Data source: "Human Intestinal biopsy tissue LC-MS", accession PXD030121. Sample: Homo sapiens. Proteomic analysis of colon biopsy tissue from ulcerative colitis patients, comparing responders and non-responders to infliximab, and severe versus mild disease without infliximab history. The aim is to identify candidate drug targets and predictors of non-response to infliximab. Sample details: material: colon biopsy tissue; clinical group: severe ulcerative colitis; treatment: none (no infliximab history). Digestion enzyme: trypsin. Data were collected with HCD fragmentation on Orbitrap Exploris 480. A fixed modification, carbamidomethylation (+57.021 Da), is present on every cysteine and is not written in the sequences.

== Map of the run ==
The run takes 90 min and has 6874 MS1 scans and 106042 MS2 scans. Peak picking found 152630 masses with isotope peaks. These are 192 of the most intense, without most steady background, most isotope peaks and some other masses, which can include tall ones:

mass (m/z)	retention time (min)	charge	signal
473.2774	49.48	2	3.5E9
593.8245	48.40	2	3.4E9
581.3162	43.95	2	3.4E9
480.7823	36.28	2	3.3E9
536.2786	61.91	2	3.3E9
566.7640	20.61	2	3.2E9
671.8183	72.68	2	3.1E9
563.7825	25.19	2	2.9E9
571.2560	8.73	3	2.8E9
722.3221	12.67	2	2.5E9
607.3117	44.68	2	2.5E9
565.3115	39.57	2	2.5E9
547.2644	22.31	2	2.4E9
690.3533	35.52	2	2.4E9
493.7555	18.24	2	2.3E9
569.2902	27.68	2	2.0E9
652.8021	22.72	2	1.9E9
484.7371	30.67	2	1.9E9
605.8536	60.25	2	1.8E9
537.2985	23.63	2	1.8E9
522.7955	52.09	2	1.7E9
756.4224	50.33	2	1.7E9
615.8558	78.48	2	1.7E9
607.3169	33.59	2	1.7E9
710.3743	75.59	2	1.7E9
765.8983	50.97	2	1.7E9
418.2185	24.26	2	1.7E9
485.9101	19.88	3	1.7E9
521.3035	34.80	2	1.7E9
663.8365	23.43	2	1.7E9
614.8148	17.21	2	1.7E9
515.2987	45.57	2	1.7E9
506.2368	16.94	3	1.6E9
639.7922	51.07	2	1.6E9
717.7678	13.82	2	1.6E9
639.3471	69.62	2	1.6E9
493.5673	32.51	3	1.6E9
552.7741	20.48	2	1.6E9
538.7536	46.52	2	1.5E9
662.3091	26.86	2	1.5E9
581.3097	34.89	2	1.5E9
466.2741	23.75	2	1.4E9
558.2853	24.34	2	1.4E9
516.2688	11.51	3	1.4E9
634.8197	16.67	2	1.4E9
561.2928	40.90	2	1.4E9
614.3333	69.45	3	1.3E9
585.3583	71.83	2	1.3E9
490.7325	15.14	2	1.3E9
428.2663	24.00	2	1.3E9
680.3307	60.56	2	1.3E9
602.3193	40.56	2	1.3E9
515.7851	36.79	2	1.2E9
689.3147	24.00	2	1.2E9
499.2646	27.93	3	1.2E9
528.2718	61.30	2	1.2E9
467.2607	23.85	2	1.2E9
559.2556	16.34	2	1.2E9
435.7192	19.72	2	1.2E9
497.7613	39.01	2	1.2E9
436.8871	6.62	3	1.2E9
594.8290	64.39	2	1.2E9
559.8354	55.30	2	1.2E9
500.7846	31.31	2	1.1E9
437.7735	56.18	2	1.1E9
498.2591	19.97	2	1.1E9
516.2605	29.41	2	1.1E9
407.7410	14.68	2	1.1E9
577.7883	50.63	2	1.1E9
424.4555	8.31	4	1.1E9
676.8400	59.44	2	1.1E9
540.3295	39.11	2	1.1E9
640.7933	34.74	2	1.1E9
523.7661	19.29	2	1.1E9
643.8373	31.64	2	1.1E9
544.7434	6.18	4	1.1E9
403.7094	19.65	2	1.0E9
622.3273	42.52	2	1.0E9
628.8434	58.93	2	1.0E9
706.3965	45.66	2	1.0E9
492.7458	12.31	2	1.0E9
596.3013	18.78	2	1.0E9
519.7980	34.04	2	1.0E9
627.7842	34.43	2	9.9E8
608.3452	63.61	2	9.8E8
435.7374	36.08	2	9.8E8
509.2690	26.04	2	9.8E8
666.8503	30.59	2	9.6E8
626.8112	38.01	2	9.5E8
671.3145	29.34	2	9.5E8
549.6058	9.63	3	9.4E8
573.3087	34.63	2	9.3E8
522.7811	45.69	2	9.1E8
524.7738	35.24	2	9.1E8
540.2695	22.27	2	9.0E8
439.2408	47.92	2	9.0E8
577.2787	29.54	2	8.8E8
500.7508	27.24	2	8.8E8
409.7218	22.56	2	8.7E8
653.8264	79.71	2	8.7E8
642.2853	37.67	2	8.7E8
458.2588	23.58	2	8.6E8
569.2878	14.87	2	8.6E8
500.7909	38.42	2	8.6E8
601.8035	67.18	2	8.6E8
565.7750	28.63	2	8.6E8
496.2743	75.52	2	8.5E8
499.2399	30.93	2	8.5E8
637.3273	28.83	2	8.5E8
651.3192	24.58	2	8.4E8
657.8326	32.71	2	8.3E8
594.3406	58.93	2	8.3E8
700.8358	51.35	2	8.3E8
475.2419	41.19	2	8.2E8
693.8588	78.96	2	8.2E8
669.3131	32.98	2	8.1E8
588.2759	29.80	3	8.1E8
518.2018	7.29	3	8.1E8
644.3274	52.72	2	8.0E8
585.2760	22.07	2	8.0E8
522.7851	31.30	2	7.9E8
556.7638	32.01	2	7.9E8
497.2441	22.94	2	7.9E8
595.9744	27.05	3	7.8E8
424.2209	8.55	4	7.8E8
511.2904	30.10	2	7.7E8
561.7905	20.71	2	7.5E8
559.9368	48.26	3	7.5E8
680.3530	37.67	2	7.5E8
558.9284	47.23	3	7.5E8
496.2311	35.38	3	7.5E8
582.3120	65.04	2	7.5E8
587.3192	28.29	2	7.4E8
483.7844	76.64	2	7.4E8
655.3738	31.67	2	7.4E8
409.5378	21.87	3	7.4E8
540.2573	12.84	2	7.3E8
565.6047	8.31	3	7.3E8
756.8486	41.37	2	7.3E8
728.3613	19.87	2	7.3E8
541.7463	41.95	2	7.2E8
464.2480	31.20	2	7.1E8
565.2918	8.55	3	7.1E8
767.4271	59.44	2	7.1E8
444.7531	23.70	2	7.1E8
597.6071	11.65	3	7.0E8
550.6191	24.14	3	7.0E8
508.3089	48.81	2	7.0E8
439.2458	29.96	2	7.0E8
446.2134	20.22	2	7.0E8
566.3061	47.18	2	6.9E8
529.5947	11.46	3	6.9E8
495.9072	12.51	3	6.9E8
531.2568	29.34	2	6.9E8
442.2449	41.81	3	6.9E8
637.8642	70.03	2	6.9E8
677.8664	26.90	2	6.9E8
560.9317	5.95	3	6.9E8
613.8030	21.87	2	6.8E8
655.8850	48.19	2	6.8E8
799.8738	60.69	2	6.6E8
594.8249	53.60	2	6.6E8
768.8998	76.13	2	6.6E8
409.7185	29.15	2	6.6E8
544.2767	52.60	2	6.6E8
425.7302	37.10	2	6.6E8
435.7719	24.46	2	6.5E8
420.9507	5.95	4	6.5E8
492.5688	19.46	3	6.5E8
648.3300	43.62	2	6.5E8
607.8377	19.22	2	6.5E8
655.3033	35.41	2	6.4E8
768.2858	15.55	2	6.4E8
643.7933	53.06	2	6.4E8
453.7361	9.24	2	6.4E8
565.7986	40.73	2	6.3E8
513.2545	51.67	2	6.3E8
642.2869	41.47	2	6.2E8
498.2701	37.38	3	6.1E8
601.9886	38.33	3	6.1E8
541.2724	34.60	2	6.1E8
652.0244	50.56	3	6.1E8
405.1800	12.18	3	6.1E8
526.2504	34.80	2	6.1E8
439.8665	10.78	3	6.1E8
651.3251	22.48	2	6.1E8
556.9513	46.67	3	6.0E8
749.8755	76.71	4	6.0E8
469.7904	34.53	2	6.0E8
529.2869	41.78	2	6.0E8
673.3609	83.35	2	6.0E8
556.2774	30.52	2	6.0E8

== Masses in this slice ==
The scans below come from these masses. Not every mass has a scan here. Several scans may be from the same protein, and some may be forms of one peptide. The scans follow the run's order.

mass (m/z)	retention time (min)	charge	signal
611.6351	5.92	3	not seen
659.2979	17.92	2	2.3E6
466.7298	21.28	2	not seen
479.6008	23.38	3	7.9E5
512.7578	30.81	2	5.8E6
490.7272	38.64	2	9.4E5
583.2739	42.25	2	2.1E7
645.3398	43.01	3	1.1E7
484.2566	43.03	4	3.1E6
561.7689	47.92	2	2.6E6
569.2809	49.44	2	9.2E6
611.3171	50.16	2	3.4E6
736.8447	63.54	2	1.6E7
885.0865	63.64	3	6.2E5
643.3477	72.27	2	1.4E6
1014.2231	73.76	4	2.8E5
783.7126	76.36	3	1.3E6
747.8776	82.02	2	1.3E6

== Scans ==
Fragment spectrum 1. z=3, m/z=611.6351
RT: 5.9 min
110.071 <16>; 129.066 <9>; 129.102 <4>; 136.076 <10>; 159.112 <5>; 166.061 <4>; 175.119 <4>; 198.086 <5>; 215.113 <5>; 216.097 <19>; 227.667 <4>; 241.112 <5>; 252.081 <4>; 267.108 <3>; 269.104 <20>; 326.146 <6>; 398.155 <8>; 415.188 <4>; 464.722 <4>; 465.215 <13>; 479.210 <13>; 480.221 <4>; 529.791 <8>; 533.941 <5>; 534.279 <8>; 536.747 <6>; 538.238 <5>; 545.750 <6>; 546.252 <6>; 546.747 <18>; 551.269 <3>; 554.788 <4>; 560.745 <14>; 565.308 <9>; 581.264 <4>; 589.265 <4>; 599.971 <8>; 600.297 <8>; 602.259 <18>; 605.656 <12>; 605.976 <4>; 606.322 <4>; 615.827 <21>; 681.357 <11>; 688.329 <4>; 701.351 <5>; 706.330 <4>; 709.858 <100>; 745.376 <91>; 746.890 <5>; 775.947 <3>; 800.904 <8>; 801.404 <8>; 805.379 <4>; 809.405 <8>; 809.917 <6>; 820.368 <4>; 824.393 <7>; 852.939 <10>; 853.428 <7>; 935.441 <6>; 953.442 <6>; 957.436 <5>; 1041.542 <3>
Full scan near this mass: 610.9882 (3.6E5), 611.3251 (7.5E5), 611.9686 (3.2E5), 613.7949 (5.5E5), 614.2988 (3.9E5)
Peptide: GASQAGMTGYGRPRQ[-17.0265]IIS
Estimated probability: 30%
Competing matches: none of these, probability 70%
From: Transgelin (TAGLN, Q01995), if the peptide is right
Peak labels: 129.066 b2, 136.076 immonium Y, 198.086 b3-H2O, 216.097 b3, 326.146 b4-H2O, 415.188 b5, 560.745 b12-NH3++, 565.308 y10++, 615.827 y11++, 681.357 y12++, 701.351 y13-NH3++, 709.858 y13++, 745.376 y14++, 800.904 y15-NH3++, 801.404 y15-NH3++ M+1, 809.405 y15++, 852.939 y16++

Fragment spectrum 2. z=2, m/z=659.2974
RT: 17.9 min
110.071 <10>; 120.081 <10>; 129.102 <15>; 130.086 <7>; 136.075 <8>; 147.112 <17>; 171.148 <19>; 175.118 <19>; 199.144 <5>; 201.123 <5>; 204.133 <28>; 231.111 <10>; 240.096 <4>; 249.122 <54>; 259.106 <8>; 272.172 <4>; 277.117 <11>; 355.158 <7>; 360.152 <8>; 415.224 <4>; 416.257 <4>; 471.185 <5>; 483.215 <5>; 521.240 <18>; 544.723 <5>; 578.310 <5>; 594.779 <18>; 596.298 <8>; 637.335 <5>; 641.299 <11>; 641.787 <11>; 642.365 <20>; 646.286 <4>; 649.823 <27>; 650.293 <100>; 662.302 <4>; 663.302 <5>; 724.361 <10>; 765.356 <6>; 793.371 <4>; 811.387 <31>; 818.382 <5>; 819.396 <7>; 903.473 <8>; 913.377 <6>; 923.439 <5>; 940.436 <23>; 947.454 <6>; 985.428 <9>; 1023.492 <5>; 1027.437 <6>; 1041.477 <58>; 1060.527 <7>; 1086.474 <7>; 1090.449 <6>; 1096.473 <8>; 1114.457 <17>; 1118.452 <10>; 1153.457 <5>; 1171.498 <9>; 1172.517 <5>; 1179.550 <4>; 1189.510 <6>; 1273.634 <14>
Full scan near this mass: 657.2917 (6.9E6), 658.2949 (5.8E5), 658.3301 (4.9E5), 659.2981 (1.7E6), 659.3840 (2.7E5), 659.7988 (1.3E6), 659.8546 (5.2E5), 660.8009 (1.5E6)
Peptide: EFTESQLQEGK + a sodium ion in place of a proton (+21.982 Da) (site open)
Estimated probability: 90%
From: Transgelin (TAGLN, Q01995)
Peak labels: 120.081 immonium F, 129.102 y1-H2O, 130.086 y1-NH3, 147.112 y1, 204.133 y2, 249.122 a2, 259.106 b2-H2O, 277.117 b2, 355.158 y3, 360.152 b3-H2O, 483.215 y4, 521.240 y9++, 594.779 y10++, 596.298 y5, 650.293 prec-H2O++, 724.361 y6, 793.371 y7-H2O, 811.387 y7, 940.436 y8, 1041.477 y9, 1114.457 b9, 1153.457 b10-H2O

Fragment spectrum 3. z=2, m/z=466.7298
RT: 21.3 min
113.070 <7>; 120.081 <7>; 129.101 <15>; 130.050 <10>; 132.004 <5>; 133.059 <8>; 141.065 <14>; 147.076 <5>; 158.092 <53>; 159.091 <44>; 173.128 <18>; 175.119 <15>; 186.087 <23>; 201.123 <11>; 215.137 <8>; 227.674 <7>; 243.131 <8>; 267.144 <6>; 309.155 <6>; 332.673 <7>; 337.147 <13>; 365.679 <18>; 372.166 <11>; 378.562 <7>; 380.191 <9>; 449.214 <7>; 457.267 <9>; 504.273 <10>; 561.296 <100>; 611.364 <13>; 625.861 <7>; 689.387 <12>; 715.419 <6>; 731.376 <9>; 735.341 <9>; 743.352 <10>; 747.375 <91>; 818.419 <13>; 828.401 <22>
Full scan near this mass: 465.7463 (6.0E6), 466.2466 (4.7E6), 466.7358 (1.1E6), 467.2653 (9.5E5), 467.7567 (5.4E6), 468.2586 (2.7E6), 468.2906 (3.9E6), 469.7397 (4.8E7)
Peptide: NAWGSIER
Estimated probability: 99%
From: Very large A-kinase anchor protein (CRYBG3, Q68DQ2)
Peak labels: 158.092 a2, 159.091 immonium W, 173.128 int. SI-CO, 175.119 y1, 186.087 b2, 201.123 int. SI, 365.679 y6-NH3++, 372.166 b3, 504.273 y4, 561.296 y5, 747.375 y6, 818.419 y7

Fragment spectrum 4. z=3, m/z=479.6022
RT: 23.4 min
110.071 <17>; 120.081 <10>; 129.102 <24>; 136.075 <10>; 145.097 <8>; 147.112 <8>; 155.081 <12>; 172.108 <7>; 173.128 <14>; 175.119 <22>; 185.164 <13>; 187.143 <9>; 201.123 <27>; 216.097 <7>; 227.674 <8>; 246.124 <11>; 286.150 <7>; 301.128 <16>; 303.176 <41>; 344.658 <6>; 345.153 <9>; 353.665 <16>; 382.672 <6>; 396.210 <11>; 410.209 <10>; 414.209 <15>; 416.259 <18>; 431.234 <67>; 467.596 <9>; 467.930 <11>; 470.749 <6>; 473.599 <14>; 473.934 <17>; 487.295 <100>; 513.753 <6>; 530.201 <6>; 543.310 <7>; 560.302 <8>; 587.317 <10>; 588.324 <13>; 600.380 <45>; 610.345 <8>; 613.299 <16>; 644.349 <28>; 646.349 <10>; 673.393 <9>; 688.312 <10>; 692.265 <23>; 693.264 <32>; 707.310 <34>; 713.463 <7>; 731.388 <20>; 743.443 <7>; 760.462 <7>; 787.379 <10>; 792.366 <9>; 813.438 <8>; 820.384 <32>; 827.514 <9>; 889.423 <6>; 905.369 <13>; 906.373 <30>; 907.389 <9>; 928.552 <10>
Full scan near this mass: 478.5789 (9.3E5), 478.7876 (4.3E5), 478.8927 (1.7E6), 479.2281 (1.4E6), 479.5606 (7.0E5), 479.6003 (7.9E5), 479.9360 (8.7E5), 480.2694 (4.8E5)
Peptide: QAATHTNIIALQR
Estimated probability: 99%
From: Very large A-kinase anchor protein (CRYBG3, Q68DQ2)
Peak labels: 110.071 immonium H, 172.108 a2, 175.119 y1, 216.097 int. TN, 246.124 b5-H2O++, 286.150 y2-NH3, 303.176 y2, 353.665 b7-H2O++, 410.209 b8-H2O++, 416.259 y3, 473.599 prec-H2O+++, 473.934 prec-H2O+++ M+1, 487.295 y4, 600.380 y5, 610.345 y11-H2O++, 707.310 b7-NH3, 713.463 y6, 820.384 b8-NH3, 928.552 y8

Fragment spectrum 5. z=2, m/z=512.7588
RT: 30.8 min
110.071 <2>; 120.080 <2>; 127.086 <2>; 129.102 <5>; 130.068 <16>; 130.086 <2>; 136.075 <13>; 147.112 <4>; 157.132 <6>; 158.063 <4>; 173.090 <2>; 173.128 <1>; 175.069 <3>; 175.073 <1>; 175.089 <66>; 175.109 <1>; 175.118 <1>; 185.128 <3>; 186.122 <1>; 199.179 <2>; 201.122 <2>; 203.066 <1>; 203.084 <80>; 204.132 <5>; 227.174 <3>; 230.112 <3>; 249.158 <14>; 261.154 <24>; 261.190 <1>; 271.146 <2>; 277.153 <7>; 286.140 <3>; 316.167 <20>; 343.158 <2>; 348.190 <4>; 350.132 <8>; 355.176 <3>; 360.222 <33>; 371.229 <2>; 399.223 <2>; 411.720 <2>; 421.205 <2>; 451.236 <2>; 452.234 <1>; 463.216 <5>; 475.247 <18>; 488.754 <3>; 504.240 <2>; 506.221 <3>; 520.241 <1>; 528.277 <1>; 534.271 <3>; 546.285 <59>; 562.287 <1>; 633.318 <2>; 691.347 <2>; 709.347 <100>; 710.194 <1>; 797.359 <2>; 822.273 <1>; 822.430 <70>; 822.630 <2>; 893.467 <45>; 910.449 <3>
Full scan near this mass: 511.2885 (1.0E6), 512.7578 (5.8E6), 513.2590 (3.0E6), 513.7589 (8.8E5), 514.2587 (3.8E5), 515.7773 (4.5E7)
Peptide: MALYADVGGK
Estimated probability: 99%
From: Translocon-associated protein subunit delta (SSR4, P51571)
Peak labels: 129.102 y1-H2O, 130.086 y1-NH3, 136.075 immonium Y, 147.112 y1, 157.132 int. AL-CO, 175.089 a2, 185.128 int. AL, 186.122 y2-H2O, 203.084 b2, 204.132 y2, 249.158 int. LY-CO, 261.154 y3, 277.153 int. LY, 286.140 int. ADV, 316.167 b3, 343.158 int. ADVG, 348.190 int. ALY, 350.132 int. YAD, 355.176 y7++, 360.222 y4, 411.720 y8++, 463.216 int. LYAD, 475.247 y5, 504.240 prec-NH3++, 528.277 y6-H2O, 546.285 y6, 709.347 y7, 822.430 y8, 893.467 y9

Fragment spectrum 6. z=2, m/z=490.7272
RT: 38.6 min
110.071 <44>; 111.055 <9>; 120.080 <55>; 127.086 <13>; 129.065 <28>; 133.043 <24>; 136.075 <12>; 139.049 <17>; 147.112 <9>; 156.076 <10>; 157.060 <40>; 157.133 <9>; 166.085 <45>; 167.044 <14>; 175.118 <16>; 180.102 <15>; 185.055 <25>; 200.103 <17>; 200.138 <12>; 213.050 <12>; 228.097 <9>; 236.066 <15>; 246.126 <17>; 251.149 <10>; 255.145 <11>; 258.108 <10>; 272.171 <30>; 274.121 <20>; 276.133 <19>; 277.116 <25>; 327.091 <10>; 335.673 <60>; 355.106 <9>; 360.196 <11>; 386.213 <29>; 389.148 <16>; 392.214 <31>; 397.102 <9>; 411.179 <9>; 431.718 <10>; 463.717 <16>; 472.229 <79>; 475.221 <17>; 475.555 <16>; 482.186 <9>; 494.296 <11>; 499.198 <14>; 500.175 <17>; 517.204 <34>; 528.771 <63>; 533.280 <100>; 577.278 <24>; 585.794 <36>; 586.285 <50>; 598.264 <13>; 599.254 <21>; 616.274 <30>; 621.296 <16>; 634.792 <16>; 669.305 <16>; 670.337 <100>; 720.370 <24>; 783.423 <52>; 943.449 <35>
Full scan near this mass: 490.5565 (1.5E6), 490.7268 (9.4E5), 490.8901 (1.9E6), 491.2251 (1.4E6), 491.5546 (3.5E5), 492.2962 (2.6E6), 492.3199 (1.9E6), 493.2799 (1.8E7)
Peptide: QMEQVAQF
Estimated probability: 95%
From: Transgelin (TAGLN, Q01995)
Peak labels: 120.080 immonium F, 166.085 y1, 276.133 y2-H2O, 277.116 y2-NH3, 389.148 b3, 499.198 b4-H2O, 500.175 b4-NH3, 517.204 b4, 598.264 b5-H2O, 599.254 b5-NH3, 616.274 b5, 669.305 b6-H2O

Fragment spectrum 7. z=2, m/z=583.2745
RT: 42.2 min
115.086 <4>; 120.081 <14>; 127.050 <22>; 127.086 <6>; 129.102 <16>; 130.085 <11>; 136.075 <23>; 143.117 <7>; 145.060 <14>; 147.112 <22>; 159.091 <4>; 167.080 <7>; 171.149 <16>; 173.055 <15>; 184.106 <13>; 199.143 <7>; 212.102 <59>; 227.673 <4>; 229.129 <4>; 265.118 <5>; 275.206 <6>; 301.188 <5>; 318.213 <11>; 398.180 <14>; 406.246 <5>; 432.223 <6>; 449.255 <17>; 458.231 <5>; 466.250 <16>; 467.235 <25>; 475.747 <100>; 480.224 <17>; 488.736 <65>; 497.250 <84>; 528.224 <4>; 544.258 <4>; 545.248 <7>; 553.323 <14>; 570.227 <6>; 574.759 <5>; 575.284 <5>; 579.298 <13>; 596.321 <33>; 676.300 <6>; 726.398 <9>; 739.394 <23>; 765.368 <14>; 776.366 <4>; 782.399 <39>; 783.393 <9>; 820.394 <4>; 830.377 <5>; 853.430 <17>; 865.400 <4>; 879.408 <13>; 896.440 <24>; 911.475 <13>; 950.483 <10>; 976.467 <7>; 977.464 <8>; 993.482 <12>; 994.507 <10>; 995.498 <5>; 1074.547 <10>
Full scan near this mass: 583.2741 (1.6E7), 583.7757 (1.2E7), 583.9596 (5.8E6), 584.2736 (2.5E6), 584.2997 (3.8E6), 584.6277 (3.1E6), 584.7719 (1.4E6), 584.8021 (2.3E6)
Peptide: GDPNWFMK[+43.0058]K
Estimated probability: 90%
From: Transgelin (TAGLN, Q01995)
Peak labels: 120.081 immonium F, 129.102 y1-H2O, 130.085 y1-NH3, 145.060 a2, 147.112 y1, 159.091 immonium W, 173.055 b2, 184.106 int. PN-CO, 212.102 int. PN, 301.188 y2-NH3, 318.213 y2, 398.180 int. PNW, 432.223 y3-NH3, 449.255 y3, 488.736 y7-NH3++, 497.250 y7++, 545.248 int. PNWF, 570.227 b5, 574.759 prec-NH3++, 579.298 y4-NH3, 596.321 y4, 765.368 y5-NH3, 782.399 y5, 879.408 y6-NH3, 896.440 y6, 976.467 y7-NH3, 977.464 y7-NH3 M+1, 993.482 y7

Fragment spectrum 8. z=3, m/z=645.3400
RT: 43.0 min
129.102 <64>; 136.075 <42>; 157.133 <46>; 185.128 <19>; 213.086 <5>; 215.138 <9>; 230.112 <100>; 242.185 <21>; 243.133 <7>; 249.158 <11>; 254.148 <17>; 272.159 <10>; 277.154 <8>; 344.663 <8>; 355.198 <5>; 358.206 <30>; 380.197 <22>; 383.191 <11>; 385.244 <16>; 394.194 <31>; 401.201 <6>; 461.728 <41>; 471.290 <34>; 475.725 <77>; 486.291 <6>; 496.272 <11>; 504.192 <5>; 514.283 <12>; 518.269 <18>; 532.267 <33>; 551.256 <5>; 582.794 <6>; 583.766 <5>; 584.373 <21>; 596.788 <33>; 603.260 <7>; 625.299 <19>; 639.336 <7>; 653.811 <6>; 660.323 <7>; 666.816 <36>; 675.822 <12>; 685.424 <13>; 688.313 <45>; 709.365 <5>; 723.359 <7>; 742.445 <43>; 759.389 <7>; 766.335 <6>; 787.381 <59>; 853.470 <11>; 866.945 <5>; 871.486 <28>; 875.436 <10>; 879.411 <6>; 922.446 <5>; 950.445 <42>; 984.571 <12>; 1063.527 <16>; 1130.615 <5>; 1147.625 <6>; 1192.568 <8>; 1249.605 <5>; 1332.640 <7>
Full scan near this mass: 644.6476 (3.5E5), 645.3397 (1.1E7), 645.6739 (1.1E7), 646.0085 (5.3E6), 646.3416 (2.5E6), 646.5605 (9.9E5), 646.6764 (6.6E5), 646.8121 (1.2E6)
Peptide: ALNDHHVYLEGTLLKPN
Estimated probability: 99%
From: Fructose-bisphosphate aldolase B (ALDOB, P05062)
Peak labels: 136.075 immonium Y, 157.133 a2, 185.128 b2, 213.086 y2-NH3, 215.138 int. TL, 230.112 y2, 242.185 int. LK, 243.133 int. LE, 249.158 int. YL-CO, 254.148 int. GTL-H2O, 272.159 int. GTL, 277.154 int. YL, 344.663 b6++, 358.206 y3, 385.244 int. GTLL, 394.194 b7++, 401.201 int. LEGT, 471.290 y4, 475.725 b8++, 504.192 int. NDHH, 532.267 b9++, 551.256 b5, 584.373 y5, 596.788 b10++, 625.299 b11++, 639.336 prec-H2O+++, 660.323 a6, 666.816 b12-H2O++, 675.822 b12++, 685.424 y6, 688.313 b6, 723.359 b13-H2O++, 742.445 y7, 759.389 a7, 787.381 b7, 853.470 y8-H2O, 871.486 y8, 922.446 a8, 950.445 b8, 984.571 y9, 1063.527 b9, 1147.625 y10, 1192.568 b10

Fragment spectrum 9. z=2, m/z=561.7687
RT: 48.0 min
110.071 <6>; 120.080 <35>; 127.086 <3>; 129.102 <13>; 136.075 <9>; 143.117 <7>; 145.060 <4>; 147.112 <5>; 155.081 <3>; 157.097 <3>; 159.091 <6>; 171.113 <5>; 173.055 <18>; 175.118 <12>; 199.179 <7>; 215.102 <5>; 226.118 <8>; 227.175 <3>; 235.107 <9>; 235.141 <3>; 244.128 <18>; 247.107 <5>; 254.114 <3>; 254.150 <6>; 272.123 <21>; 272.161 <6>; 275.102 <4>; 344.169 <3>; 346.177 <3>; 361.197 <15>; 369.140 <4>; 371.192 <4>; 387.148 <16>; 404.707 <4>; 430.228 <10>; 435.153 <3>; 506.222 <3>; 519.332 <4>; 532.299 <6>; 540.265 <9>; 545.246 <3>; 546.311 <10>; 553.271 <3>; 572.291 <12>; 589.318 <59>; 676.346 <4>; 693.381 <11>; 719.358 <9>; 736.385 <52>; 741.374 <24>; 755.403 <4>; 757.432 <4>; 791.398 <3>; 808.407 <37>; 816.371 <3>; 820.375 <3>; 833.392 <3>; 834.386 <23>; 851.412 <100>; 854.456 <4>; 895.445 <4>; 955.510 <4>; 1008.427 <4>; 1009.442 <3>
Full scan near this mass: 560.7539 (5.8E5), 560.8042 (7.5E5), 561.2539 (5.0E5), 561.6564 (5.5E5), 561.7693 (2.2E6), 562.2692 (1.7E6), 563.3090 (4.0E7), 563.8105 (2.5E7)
Peptide: DGVDFGK[+43.0058]WR
Estimated probability: 90%
From: Fructose-bisphosphate aldolase B (ALDOB, P05062)
Peak labels: 120.080 immonium F, 129.102 int. GV-CO, 145.060 a2, 157.097 int. GV, 159.091 immonium W, 173.055 b2, 175.118 y1, 215.102 int. VD, 244.128 a3, 254.114 b3-H2O, 272.123 b3, 344.169 y2-NH3, 361.197 y2, 369.140 b4-H2O, 387.148 b4, 532.299 y3, 572.291 y4-NH3, 589.318 y4, 719.358 y5-NH3, 736.385 y5, 834.386 y6-NH3, 851.412 y6

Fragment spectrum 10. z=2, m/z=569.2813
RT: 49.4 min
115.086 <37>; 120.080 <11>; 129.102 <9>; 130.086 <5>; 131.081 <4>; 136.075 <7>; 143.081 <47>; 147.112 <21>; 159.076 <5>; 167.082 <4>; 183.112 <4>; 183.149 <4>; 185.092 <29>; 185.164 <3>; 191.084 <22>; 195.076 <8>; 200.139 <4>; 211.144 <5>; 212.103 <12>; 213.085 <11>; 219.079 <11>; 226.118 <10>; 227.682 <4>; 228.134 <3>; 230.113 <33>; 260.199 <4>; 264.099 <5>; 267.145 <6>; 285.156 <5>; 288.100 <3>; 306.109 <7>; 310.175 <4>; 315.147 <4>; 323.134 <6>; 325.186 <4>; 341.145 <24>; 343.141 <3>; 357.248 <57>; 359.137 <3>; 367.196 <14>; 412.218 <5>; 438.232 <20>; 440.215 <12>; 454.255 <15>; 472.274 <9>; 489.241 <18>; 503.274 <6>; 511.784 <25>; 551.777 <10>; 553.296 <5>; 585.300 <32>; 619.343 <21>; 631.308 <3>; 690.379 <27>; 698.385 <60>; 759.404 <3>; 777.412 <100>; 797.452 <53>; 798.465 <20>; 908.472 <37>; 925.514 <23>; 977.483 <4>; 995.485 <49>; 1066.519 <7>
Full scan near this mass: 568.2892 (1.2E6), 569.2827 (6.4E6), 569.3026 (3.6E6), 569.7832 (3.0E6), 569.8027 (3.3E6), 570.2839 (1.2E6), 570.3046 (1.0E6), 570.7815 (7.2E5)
Peptide: AASMSAFDPLK
Estimated probability: 99%
From: Protein TFG (TFG, Q92734)
Peak labels: 115.086 a2, 120.080 immonium F, 129.102 y1-H2O, 130.086 y1-NH3, 131.081 int. AS-CO, 143.081 b2, 147.112 y1, 159.076 int. AS, 183.149 int. PL-CO, 185.092 int. DP-CO, 191.084 int. SM-CO, 211.144 int. PL, 212.103 b3-H2O, 213.085 int. DP, 219.079 int. SM, 230.113 b3, 260.199 y2, 288.100 int. SMS-H2O, 306.109 int. SMS, 310.175 y5++, 343.141 b4-H2O, 357.248 y3, 472.274 y4, 489.241 y9-H2O++, 619.343 y5, 690.379 y6, 759.404 y7-H2O, 777.412 y7, 995.485 y9, 1066.519 y10

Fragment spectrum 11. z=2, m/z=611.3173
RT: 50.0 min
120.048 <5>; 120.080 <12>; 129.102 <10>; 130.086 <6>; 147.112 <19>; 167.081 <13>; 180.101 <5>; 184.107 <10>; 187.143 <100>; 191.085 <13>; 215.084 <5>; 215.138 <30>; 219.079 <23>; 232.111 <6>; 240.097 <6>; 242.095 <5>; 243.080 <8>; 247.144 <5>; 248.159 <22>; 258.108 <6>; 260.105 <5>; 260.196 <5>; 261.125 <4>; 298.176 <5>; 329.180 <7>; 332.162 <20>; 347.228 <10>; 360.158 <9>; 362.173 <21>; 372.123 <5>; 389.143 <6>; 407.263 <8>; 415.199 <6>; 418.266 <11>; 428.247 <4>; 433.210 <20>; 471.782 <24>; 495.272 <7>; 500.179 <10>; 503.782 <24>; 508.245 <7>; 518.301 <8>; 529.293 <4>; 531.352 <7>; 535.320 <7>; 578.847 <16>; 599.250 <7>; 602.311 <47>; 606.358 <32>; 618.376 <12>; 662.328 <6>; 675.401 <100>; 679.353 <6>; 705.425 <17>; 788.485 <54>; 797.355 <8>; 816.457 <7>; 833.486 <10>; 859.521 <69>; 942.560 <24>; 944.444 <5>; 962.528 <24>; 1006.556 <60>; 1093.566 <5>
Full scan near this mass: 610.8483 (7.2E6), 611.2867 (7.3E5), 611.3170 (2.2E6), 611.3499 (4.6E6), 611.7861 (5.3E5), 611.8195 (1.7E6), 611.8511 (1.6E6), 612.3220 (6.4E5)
Peptide: QMEQVAQFLK
Estimated probability: 99%
From: Transgelin (TAGLN, Q01995)
Peak labels: 120.080 immonium F, 129.102 y1-H2O, 130.086 y1-NH3, 147.112 y1, 232.111 a2, 242.095 b2-H2O, 243.080 b2-NH3, 260.105 b2, 260.196 y2, 372.123 b3-NH3, 389.143 b3, 407.263 y3, 500.179 b4-NH3, 518.301 y4-NH3, 535.320 y4, 599.250 b5-NH3, 602.311 prec-H2O++, 606.358 y5, 705.425 y6, 797.355 b7-H2O, 816.457 y7-NH3, 833.486 y7, 962.528 y8, 1093.566 y9
Another precursor seems to contribute: TLM[+15.9949]ALGSLAVTK, 2+, precursor 610.85. Ions: 215.138 b2, 248.159 y2, 347.228 y3, 362.173 b3, 418.266 y4, 433.210 b4, 618.376 y6, 675.401 y7, 788.485 y8, 859.521 y9, 1006.556 y10

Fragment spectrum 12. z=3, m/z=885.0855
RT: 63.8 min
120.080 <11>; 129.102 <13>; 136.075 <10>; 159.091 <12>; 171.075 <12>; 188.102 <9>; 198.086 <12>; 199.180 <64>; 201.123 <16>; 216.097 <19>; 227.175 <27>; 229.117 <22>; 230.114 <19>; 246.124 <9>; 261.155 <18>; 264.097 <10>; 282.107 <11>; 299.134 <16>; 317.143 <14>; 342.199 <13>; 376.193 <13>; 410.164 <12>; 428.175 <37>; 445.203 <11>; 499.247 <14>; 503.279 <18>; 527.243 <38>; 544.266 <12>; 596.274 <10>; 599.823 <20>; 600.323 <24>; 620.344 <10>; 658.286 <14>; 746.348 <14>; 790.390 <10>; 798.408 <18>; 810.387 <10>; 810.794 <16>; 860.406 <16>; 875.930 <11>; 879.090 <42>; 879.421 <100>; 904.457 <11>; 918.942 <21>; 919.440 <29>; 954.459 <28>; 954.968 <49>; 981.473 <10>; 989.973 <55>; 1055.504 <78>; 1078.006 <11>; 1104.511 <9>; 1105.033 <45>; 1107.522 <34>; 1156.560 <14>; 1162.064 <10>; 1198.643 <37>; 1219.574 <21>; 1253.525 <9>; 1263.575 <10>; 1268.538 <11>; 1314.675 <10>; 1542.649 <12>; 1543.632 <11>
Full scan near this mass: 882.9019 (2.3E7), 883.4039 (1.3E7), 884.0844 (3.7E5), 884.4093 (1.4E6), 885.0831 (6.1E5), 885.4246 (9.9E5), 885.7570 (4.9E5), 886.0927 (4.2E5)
Peptide: QSTQVMAASMSAFDPLKNQDEINK
Estimated probability: 99%
From: Protein TFG (TFG, Q92734)
Peak labels: 120.080 immonium F, 129.102 y1-H2O, 188.102 a2, 198.086 b2-H2O, 216.097 b2, 230.114 int. TQ, 261.155 y2, 299.134 b3-H2O, 317.143 b3, 428.175 b4-NH3, 445.203 b4, 503.279 y4, 527.243 b5-NH3, 544.266 b5, 599.823 y10++, 600.323 y10++ M+1, 658.286 b6-NH3, 746.348 b7, 860.406 y7, 879.090 prec-H2O+++, 879.421 prec-NH3+++, 918.942 y16++, 919.440 y16++ M+1, 954.459 b18++, 954.968 b18++ M+1, 981.473 y18-NH3++, 989.973 y18++, 1055.504 y19++, 1105.033 y20++, 1198.643 y10, 1219.574 y22++

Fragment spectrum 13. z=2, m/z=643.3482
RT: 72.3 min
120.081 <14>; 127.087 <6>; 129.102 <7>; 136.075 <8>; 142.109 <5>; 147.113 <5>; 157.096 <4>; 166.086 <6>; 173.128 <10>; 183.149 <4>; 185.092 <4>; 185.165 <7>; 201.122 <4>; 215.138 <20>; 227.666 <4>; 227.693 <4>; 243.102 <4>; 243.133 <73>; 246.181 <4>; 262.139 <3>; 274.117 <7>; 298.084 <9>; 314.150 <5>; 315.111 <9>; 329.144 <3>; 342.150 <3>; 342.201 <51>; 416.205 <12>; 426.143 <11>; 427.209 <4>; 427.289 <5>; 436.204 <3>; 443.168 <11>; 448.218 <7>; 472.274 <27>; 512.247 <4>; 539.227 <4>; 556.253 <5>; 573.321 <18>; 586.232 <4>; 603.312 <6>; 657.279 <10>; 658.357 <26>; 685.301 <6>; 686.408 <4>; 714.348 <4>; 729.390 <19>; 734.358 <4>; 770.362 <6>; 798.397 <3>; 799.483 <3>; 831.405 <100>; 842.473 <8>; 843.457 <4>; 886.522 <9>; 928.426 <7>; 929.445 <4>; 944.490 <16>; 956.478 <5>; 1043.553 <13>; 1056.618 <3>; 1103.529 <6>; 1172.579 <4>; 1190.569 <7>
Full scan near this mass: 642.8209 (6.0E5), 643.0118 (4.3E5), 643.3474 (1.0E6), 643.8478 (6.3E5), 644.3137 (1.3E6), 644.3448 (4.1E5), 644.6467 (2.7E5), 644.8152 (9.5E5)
Peptide: IEVIPMMPEVK
Estimated probability: 99%
From: Very large A-kinase anchor protein (CRYBG3, Q68DQ2)
Peak labels: 129.102 y1-H2O, 147.113 y1, 215.138 a2, 243.133 b2, 246.181 y2, 342.201 b3, 416.205 y7++, 472.274 y4, 586.232 int. PMMPE, 603.312 y5, 685.301 int. PMMPEV, 734.358 y6, 831.405 y7, 944.490 y8, 1043.553 y9

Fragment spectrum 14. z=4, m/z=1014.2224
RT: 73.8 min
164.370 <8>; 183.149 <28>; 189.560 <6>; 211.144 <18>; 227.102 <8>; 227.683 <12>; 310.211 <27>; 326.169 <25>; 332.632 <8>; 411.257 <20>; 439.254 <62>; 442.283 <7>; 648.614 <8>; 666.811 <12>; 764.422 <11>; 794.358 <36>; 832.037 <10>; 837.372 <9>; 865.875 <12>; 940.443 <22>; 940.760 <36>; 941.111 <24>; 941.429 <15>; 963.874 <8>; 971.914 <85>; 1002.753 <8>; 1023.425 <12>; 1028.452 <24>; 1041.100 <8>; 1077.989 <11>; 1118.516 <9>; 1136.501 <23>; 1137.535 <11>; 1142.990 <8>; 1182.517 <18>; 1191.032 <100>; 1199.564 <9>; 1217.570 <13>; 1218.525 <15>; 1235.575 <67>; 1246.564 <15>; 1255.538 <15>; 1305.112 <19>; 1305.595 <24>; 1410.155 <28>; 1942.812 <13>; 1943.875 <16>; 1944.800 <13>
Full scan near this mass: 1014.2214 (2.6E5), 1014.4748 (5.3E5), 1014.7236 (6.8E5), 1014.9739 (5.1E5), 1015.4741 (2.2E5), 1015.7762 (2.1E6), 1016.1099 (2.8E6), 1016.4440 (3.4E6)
Peptide: YASICQQN[+0.9840]GLVPIVEPEVIPDGDHDLEHCQYVTEK
Estimated probability: 85%
Competing matches: none of these, probability 15%
From: Fructose-bisphosphate aldolase B (ALDOB, P05062)
Peak labels: 183.149 int. PI-CO, 211.144 int. PI, 227.102 int. EP, 310.211 int. LVP, 326.169 int. VEP, 439.254 int. PIVE, 794.358 y20+++, 837.372 y13++, 865.875 y14++, 940.443 y24+++, 971.914 y16++, 1023.425 b9, 1028.452 y17++, 1077.989 y18++, 1136.501 b10, 1182.517 y20-NH3++, 1191.032 y20++, 1217.570 b11-H2O, 1218.525 b11-NH3, 1235.575 b11, 1246.564 y21-H2O++, 1255.538 y21++, 1305.112 y22++, 1410.155 y24++, 1942.812 y16

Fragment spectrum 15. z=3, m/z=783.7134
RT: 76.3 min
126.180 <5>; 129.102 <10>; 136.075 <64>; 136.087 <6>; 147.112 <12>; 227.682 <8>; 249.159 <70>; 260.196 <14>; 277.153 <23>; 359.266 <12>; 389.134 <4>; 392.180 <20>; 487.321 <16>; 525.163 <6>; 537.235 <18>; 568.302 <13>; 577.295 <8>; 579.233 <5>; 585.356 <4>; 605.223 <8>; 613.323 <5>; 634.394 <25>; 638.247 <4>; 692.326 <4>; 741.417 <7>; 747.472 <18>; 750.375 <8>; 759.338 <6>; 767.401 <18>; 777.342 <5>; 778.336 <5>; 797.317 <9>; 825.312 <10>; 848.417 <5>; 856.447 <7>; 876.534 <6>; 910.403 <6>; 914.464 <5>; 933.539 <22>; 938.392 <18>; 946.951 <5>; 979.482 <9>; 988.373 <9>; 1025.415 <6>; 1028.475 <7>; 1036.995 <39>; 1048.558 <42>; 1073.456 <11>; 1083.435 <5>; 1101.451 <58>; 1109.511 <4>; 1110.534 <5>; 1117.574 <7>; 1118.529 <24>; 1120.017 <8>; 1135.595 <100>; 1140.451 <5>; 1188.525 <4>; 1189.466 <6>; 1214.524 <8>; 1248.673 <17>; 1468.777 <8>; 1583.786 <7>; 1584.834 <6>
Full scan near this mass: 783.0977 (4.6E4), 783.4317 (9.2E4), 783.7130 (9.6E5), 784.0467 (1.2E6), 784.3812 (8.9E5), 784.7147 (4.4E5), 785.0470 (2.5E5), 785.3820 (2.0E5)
Peptide: IYDMDKDGYISN[+0.9840]GELFQVLK
Estimated probability: 99%
From: Calcineurin subunit B type 1 (PPP3R1, P63098) (or a close relative)
Peak labels: 129.102 y1-H2O, 136.075 immonium Y, 147.112 y1, 249.159 a2, 260.196 y2, 277.153 b2, 359.266 y3, 392.180 b3, 487.321 y4, 525.163 int. YDMD, 568.302 y10++, 634.394 y5, 638.247 b5, 747.472 y6, 856.447 y15++, 933.539 y8, 938.392 b8, 979.482 y17++, 1028.475 y18-NH3++, 1036.995 y18++, 1048.558 y9, 1073.456 a9, 1083.435 b9-H2O, 1101.451 b9, 1109.511 y19-H2O++, 1117.574 y10-H2O, 1118.529 y19++, 1135.595 y10, 1214.524 b10, 1248.673 y11, 1468.777 y13, 1583.786 y14

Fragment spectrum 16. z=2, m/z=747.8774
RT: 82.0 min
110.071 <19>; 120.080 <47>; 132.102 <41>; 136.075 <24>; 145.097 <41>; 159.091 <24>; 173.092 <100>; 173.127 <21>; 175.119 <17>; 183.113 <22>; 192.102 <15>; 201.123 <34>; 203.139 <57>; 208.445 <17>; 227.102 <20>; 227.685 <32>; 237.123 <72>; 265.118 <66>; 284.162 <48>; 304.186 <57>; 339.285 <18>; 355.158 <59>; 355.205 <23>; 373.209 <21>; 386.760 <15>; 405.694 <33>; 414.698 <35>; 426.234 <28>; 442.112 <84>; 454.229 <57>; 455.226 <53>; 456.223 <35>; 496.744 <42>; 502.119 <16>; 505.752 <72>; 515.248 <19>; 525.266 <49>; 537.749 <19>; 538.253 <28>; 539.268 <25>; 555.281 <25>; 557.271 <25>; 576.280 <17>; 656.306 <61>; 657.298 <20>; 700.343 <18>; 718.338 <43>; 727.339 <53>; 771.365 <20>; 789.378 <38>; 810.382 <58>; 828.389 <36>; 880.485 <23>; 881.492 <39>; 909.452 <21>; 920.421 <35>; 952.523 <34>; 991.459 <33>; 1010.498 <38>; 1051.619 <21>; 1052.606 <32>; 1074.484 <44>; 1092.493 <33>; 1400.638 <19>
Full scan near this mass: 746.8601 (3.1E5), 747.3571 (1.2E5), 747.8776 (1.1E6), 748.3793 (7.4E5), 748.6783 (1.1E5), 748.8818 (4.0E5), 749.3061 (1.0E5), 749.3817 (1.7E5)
Peptide: YTPEQVAMATVTAL
Estimated probability: 99%
From: Fructose-bisphosphate aldolase B (ALDOB, P05062)
Peak labels: 132.102 y1, 136.075 immonium Y, 203.139 y2, 237.123 a2, 265.118 b2, 304.186 y3, 355.158 int. PEQ, 373.209 int. ATVT, 454.229 int. PEQV, 525.266 int. PEQVA, 656.306 int. PEQVAM, 700.343 b6-H2O, 718.338 b6, 771.365 b7-H2O, 789.378 b7, 920.421 b8, 991.459 b9, 1074.484 b10-H2O, 1092.493 b10

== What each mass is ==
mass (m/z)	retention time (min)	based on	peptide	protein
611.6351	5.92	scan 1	GASQAGMTGYGRPRQ[-17.0265]IIS (only a guess)	TAGLN, if the peptide is right
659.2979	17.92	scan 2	EFTESQLQEGK and a sodium ion in place of a proton (+21.982 Da), position not fixed by the fragments	TAGLN
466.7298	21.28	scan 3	NAWGSIER	CRYBG3
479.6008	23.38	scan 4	QAATHTNIIALQR	CRYBG3
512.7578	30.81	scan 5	MALYADVGGK	SSR4
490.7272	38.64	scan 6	QMEQVAQF	TAGLN
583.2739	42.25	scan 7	GDPNWFMK[+43.0058]K	TAGLN
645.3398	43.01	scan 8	ALNDHHVYLEGTLLKPN	ALDOB
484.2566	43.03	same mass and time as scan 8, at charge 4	ALNDHHVYLEGTLLKPN	ALDOB
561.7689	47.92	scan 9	DGVDFGK[+43.0058]WR	ALDOB
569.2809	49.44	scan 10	AASMSAFDPLK	TFG
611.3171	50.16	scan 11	QMEQVAQFLK	TAGLN
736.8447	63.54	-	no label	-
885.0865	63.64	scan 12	QSTQVMAASMSAFDPLKNQDEINK	TFG
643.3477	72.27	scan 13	IEVIPMMPEVK	CRYBG3
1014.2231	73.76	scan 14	YASICQQN[+0.9840]GLVPIVEPEVIPDGDHDLEHCQYVTEK	ALDOB
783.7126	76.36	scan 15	IYDMDKDGYISN[+0.9840]GELFQVLK	PPP3R1 (or a close relative)
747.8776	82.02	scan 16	YTPEQVAMATVTAL	ALDOB

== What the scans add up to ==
- Scans 2, 6, 7 and 11: 4 peptides of Transgelin (TAGLN, Q01995). These scans cover residues 90-99, 147-155 and 162-172 of its 201 residues. Scan 1 may belong here too.
- Scans 3, 4 and 13: 3 peptides of Very large A-kinase anchor protein (CRYBG3, Q68DQ2). These scans cover residues 336-343, 486-498 and 1634-1644 of its 2970 residues.
- Scans 8, 9, 14 and 16: 4 peptides of Fructose-bisphosphate aldolase B (ALDOB, P05062). These scans cover residues 141-149, 174-208, 216-232 and 244-257 of its 364 residues.
- Scans 10 and 12: 2 peptides of Protein TFG (TFG, Q92734). These scans cover residues 156-179 of its 400 residues.